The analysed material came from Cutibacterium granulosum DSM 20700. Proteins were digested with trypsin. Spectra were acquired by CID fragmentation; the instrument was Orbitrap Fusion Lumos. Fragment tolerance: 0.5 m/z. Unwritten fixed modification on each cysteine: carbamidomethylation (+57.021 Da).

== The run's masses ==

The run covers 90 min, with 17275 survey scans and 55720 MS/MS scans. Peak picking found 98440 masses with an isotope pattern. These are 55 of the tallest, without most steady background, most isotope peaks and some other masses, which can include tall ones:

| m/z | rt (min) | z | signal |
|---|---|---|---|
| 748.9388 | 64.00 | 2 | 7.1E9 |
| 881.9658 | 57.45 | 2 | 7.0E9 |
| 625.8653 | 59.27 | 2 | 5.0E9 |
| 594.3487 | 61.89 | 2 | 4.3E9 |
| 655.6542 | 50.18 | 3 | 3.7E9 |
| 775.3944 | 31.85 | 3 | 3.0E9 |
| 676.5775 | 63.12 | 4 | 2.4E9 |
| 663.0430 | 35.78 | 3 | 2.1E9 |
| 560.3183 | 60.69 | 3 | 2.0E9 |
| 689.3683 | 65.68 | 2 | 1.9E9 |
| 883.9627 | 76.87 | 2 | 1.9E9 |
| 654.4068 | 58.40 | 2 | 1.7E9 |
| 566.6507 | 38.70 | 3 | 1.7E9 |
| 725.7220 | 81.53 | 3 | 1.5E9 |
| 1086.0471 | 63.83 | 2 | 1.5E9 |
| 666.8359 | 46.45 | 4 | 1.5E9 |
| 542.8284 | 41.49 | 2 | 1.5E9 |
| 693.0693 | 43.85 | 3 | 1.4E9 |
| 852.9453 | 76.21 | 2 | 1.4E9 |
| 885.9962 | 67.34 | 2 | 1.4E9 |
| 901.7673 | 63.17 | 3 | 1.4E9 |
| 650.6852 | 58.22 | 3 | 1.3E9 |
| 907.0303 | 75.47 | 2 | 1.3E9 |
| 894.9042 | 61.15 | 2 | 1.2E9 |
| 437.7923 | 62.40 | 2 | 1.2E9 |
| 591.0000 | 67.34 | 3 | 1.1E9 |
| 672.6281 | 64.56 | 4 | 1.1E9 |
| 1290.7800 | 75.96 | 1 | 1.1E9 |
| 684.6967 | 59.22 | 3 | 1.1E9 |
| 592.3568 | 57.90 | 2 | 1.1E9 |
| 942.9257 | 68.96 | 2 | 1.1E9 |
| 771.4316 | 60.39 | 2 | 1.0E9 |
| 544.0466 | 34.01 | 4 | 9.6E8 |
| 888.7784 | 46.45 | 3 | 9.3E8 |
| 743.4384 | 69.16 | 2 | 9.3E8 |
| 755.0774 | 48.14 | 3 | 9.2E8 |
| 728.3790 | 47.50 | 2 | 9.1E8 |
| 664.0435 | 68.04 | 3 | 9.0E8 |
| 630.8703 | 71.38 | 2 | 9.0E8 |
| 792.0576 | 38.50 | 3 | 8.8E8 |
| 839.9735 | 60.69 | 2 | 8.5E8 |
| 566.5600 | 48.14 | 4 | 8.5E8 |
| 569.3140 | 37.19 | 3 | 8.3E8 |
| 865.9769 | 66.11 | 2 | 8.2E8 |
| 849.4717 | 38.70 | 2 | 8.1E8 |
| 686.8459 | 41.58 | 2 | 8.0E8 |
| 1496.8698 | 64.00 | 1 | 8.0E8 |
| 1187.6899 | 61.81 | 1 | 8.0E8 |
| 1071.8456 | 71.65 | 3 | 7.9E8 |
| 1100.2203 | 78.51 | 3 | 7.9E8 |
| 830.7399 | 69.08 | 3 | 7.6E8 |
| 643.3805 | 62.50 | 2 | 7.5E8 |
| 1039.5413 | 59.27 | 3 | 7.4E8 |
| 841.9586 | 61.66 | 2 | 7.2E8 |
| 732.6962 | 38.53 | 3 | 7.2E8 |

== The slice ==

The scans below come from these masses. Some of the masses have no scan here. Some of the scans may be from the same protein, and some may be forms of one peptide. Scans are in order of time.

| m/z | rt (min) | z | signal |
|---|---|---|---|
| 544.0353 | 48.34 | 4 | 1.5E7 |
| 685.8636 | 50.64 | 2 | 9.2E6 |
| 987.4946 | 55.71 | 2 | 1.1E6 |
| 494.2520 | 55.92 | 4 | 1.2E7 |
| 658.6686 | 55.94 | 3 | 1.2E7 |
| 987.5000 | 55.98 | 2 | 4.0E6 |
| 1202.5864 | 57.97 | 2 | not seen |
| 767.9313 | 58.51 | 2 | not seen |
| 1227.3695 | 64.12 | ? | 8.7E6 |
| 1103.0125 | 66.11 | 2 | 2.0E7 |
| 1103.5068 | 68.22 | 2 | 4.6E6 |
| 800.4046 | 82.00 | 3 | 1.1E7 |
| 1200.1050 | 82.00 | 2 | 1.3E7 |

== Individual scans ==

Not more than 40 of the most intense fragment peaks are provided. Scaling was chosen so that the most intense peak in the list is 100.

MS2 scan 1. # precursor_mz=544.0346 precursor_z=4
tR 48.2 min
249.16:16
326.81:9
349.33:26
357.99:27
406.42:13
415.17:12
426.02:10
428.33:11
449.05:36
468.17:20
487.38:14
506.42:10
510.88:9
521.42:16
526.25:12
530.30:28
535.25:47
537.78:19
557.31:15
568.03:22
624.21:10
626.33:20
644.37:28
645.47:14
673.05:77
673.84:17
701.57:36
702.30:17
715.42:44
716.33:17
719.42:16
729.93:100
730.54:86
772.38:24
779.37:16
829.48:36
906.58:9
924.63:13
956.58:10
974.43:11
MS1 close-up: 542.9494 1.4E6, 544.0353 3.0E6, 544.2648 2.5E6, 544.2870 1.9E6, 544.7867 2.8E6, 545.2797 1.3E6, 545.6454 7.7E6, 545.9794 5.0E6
Proposed peptide: AKIDESAGGPISEWILGHHR, probability 99%
Peak assignments:
mz,ion
506.42,y4
568.03,y9(2+)
673.05,y11(2+)
449.05,y11(3+)
701.57,y12(2+)
468.17,y12(3+)
729.93,y13(2+)
510.88,y14(3+)
428.33,b4
557.31,b5
644.37,b6
715.42,b7
772.38,b8
829.48,b9
415.17,b9(2+)
626.33,b6-H2O
645.47,b6 isotope
716.33,b7 isotope

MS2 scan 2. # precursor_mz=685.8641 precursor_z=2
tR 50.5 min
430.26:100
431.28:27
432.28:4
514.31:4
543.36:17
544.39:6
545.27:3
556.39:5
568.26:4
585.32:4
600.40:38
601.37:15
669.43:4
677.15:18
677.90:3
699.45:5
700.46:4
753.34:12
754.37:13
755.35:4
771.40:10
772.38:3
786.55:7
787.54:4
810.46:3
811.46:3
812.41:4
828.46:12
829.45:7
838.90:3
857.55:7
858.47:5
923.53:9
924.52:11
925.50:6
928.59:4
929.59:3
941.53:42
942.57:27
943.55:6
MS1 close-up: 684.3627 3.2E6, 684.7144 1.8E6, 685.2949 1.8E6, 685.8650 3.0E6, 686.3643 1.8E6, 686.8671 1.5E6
Proposed peptide: AANWAASVGIPGTR, probability 99%
Peak assignments:
mz,ion
430.26,y4
543.36,y5
600.40,y6
699.45,y7
786.55,y8
857.55,y9
928.59,y10
514.31,b5
585.32,b6
771.40,b8
828.46,b9
941.53,b10
568.26,b6-NH3
753.34,b8-H2O
754.37,b8-NH3
810.46,b9-H2O
923.53,b10-H2O
924.52,b10-NH3
677.15,parent-H2O(2+)
431.28,y4 isotope
544.39,y5 isotope
601.37,y6 isotope
755.35,b8-NH3 isotope
772.38,b8 isotope
787.54,y8 isotope
829.45,b9 isotope
925.50,b10-NH3 isotope
942.57,b10 isotope

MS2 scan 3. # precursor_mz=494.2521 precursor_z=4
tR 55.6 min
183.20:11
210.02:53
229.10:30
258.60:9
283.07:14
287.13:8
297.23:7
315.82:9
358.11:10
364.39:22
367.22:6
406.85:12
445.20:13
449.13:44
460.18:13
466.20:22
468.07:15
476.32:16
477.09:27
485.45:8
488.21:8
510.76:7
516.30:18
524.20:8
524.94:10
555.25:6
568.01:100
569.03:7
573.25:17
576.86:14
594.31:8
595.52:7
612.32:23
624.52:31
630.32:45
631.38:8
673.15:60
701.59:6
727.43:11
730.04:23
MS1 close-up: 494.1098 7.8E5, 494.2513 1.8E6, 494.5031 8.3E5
Compared with scan 1, this peptide measures about 199.13 Da lighter. Recurring here: scan 1's y9(2+), y11(2+), y12(2+), y12(3+), y13(2+) and y14(3+). Moved by the same mass: scan 1's b4 to 229.10 (b2 here), b5 to 358.11 (b3 here), b6 to 445.20 (b4 here), b7 to 516.30 (b5 here), b8 to 573.25 (b6 here).
Proposed peptide: IDESAGGPISEWILGHHR, probability 99%
Peak assignments:
mz,ion
568.01,y9(2+)
624.52,y10(2+)
673.15,y11(2+)
701.59,y12(2+)
468.07,y12(3+)
730.04,y13(2+)
510.76,y14(3+)
229.10,b2
358.11,b3
445.20,b4
516.30,b5
573.25,b6
630.32,b7
727.43,b8
555.25,b6-H2O
449.13,y3 or y11(3+)
631.38,b7 isotope

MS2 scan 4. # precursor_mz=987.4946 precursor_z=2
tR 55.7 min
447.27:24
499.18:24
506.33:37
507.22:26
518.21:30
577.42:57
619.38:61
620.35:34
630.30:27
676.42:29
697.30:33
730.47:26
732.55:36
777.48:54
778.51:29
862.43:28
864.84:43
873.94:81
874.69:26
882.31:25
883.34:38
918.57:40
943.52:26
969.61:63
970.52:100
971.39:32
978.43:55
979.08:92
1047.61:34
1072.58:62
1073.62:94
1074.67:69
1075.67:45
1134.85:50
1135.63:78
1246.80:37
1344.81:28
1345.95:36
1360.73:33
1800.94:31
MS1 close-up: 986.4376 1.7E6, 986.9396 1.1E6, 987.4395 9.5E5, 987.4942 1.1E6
Proposed peptide: IDESAGGPISEWILGHHR, probability 90%
Peak assignments:
mz,ion
506.33,y4
619.38,y5
732.55,y6
918.57,y7
1047.61,y8
1344.81,y11
630.30,b7
499.18,b5-NH3
978.43,parent-H2O(2+)

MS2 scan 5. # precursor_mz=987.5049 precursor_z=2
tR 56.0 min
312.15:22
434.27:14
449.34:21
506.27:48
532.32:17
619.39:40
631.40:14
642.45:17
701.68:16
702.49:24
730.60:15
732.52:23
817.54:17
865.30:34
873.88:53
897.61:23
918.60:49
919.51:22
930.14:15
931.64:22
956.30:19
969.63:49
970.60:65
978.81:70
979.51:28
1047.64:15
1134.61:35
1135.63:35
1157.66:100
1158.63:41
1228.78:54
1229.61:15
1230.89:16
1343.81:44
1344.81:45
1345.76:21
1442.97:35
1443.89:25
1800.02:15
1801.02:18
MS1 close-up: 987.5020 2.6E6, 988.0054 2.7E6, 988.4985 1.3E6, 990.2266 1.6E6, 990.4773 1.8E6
Same precursor as scan 4 and at about the same time. The peaks in common include that scan's y4, y5, y6, y7, y8 and y11.
Proposed peptide: IDESAGGPISEWILGHHR, probability 90%
Peak assignments:
mz,ion
312.15,y2
449.34,y3
506.27,y4
619.39,y5
732.52,y6
918.60,y7
1047.64,y8
1134.61,y9
1344.81,y11
701.68,y12(2+)
873.88,y16(2+)
1800.02,b17
978.81,parent-H2O(2+)
919.51,y7 isotope
1345.76,y11 isotope
1801.02,b17 isotope

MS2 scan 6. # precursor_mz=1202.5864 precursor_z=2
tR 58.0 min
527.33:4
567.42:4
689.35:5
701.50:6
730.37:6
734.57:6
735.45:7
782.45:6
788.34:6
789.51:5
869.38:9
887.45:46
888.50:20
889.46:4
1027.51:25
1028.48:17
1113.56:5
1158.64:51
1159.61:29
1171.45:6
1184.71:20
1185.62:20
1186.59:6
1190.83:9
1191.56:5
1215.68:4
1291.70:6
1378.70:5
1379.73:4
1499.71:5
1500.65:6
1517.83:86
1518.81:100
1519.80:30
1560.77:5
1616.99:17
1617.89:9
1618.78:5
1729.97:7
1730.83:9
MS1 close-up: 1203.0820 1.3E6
Proposed peptide: AKWSSDIVPETYPYLYDNSR, probability 90%
Peak assignments:
mz,ion
1027.51,y8
1190.83,y9
1291.70,y10
1517.83,y12
1616.99,y13
1729.97,y14
788.34,b7
887.45,b8
1113.56,b10
1499.71,y12-H2O
1500.65,y12-NH3
869.38,b8-H2O
888.50,b8 isotope
1028.48,y8 isotope
1518.81,y12 isotope
1617.89,y13 isotope

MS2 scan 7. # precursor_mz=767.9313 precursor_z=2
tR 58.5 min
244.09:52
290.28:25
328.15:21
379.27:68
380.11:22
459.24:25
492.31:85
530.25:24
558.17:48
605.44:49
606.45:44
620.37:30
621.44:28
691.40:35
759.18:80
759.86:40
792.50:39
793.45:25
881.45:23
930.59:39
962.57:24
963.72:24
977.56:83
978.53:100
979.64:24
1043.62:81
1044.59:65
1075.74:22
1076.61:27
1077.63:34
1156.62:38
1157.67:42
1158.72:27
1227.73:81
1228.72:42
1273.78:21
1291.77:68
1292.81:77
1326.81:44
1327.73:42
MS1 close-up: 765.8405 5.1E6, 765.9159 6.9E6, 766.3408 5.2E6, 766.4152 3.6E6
Proposed peptide: HAVALLEEVLTDPK, probability 99%
Peak assignments:
mz,ion
244.09,y2
930.59,y8
1043.62,y9
1156.62,y10
1227.73,y11
1326.81,y12
379.27,b4
492.31,b5
605.44,b6
962.57,b9
1075.74,b10
1291.77,b12
290.28,b3-H2O
1273.78,b12-H2O
759.18,parent-H2O(2+)
380.11,b4 isotope
1044.59,y9 isotope
1228.72,y11 isotope
1327.73,y12 isotope

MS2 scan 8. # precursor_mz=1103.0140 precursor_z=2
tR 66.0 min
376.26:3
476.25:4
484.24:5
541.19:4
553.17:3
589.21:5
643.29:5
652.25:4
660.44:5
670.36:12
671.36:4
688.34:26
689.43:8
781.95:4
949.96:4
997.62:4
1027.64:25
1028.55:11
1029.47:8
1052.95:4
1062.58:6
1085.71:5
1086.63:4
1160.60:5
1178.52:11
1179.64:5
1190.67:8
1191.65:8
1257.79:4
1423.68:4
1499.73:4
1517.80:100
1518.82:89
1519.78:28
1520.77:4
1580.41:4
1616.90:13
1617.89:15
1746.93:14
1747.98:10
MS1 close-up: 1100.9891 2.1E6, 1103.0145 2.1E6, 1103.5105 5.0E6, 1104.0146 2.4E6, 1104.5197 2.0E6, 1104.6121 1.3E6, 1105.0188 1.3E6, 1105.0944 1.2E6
Relative to scan 6, this peptide measures about 199.14 Da lighter. Shared peaks include scan 6's y8, y9, y12 and y13. Moved by the same mass: that scan's b7 to 589.21 (b5 here), b8 to 688.34 (b6 here).
Proposed peptide: WSSDIVPETYPYLYDNSR, probability 90%
Peak assignments:
mz,ion
376.26,y3
1027.64,y8
1190.67,y9
1517.80,y12
1616.90,y13
476.25,b4
589.21,b5
688.34,b6
1178.52,b10
1499.73,y12-H2O
670.36,b6-H2O
997.62,b9-H2O
1160.60,b10-H2O
1257.79,b11-H2O
660.44,a6
671.36,b6-H2O isotope
689.43,b6 isotope
1028.55,y8 isotope
1179.64,b10 isotope
1518.82,y12 isotope
1617.89,y13 isotope

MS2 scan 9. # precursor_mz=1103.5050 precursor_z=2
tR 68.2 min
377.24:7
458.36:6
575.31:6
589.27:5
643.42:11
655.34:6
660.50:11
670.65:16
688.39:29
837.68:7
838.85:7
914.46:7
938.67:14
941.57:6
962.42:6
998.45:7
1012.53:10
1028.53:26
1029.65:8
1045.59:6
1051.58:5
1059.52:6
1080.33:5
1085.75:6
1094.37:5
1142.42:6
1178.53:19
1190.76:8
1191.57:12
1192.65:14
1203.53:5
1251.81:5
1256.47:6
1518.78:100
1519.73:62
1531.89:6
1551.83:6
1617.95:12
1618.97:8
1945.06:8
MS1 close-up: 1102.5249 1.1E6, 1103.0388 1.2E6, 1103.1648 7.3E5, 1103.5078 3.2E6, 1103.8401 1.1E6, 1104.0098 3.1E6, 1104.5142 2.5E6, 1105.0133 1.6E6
Compared with scan 8, this peptide measures about 0.98 Da heavier. Shared peaks include scan 8's b5, b6 and b10.
Proposed peptide: WSSDIVPETYPYLYDN(+0.98)SR, probability 85% / something else, probability 15%
Peak assignments:
mz,ion
377.24,y3
655.34,y5
1028.53,y8
1191.57,y9
1518.78,y12
1617.95,y13
589.27,b5
688.39,b6
1178.53,b10
1551.83,b13
1945.06,b16
458.36,b4-H2O
998.45,b9-NH3
660.50,a6
1029.65,y8 isotope
1519.73,y12 isotope
1618.97,y13 isotope

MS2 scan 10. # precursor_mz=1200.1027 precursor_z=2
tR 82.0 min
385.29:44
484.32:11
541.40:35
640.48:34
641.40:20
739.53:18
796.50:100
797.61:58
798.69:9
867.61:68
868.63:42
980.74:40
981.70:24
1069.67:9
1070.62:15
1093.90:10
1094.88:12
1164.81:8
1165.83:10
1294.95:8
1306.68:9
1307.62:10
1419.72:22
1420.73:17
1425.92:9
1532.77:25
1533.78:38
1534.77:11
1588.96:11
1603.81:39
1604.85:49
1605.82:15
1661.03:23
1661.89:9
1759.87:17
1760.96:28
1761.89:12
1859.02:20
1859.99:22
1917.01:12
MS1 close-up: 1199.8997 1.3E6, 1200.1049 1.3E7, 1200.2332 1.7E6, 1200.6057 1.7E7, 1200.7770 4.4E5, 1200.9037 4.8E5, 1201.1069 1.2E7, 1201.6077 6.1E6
Proposed peptide: DEAYGFEYMEALLAGVVGVLPR, probability 90%
Peak assignments:
mz,ion
385.29,y3
484.32,y4
541.40,y5
640.48,y6
739.53,y7
796.50,y8
867.61,y9
980.74,y10
1093.90,y11
1164.81,y12
1306.68,b11
1419.72,b12
1532.77,b13
1603.81,b14
1759.87,b16
1859.02,b17
797.61,y8 isotope
868.63,y9 isotope
981.70,y10 isotope
1420.73,b12 isotope
1859.99,b17 isotope

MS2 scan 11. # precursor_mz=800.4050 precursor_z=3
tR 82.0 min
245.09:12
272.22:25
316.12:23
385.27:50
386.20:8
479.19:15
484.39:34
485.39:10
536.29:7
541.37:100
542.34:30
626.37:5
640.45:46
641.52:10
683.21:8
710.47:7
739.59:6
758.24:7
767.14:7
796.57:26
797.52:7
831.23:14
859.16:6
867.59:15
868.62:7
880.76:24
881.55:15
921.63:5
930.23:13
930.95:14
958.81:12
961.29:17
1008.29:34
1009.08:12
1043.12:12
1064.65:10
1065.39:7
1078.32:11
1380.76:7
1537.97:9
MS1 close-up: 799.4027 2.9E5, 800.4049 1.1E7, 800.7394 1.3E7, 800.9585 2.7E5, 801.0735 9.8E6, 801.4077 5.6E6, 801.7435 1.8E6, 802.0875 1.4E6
Same neutral mass as scan 10, in a different charge state and at about the same time. The peaks in common include scan 10's y3, y4, y5, y6, y7, y8 and y9.
Proposed peptide: DEAYGFEYMEALLAGVVGVLPR, probability 99%
Peak assignments:
mz,ion
272.22,y2
385.27,y3
484.39,y4
541.37,y5
640.45,y6
739.59,y7
796.57,y8
867.59,y9
859.16,y16(2+)
961.29,y18(2+)
1078.32,y20(2+)
245.09,b2
316.12,b3
479.19,b4
536.29,b5
683.21,b6
710.47,b12(2+)
767.14,b13(2+)
831.23,b15(2+)
880.76,b16(2+)
930.23,b17(2+)
958.81,b18(2+)
1008.29,b19(2+)
1064.65,b20(2+)
386.20,y3 isotope
485.39,y4 isotope
542.34,y5 isotope
641.52,y6 isotope
797.52,y8 isotope
868.62,y9 isotope

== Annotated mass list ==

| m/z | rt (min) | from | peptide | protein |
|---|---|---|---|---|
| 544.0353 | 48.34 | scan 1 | AKIDESAGGPISEWILGHHR | Glycosyltransferase family 1 protein (A0A9X5LUZ8) |
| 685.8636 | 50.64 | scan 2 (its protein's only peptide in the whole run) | AANWAASVGIPGTR | Alpha beta-propellor repeat-containing integrin (U1GD41) (rests on one peptide) |
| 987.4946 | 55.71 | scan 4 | IDESAGGPISEWILGHHR | Glycosyltransferase family 1 protein (A0A9X5LUZ8) |
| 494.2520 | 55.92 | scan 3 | IDESAGGPISEWILGHHR | Glycosyltransferase family 1 protein (A0A9X5LUZ8) |
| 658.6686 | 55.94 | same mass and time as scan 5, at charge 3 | IDESAGGPISEWILGHHR | Glycosyltransferase family 1 protein (A0A9X5LUZ8) |
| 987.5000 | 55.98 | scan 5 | IDESAGGPISEWILGHHR | Glycosyltransferase family 1 protein (A0A9X5LUZ8) |
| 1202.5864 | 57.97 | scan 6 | AKWSSDIVPETYPYLYDNSR | Glycosyltransferase family 1 protein (A0A9X5LUZ8) |
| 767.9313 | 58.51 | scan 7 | HAVALLEEVLTDPK | Glycosyltransferase family 1 protein (A0A9X5LUZ8) |
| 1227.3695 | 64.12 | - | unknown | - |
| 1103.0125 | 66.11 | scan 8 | WSSDIVPETYPYLYDNSR | Glycosyltransferase family 1 protein (A0A9X5LUZ8) |
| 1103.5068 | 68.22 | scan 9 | WSSDIVPETYPYLYDN(+0.98)SR | Glycosyltransferase family 1 protein (A0A9X5LUZ8) |
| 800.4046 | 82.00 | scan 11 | DEAYGFEYMEALLAGVVGVLPR | Glycosyltransferase family 1 protein (A0A9X5LUZ8) |
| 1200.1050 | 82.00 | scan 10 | DEAYGFEYMEALLAGVVGVLPR | Glycosyltransferase family 1 protein (A0A9X5LUZ8) |

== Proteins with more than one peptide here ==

- Scans 1, 3, 4, 5, 6, 7, 8, 9, 10 and 11: 6 peptides of Glycosyltransferase family 1 protein (L860_04240, A0A9X5LUZ8). These scans cover residues 257-312 and 316-335 of its 357 residues.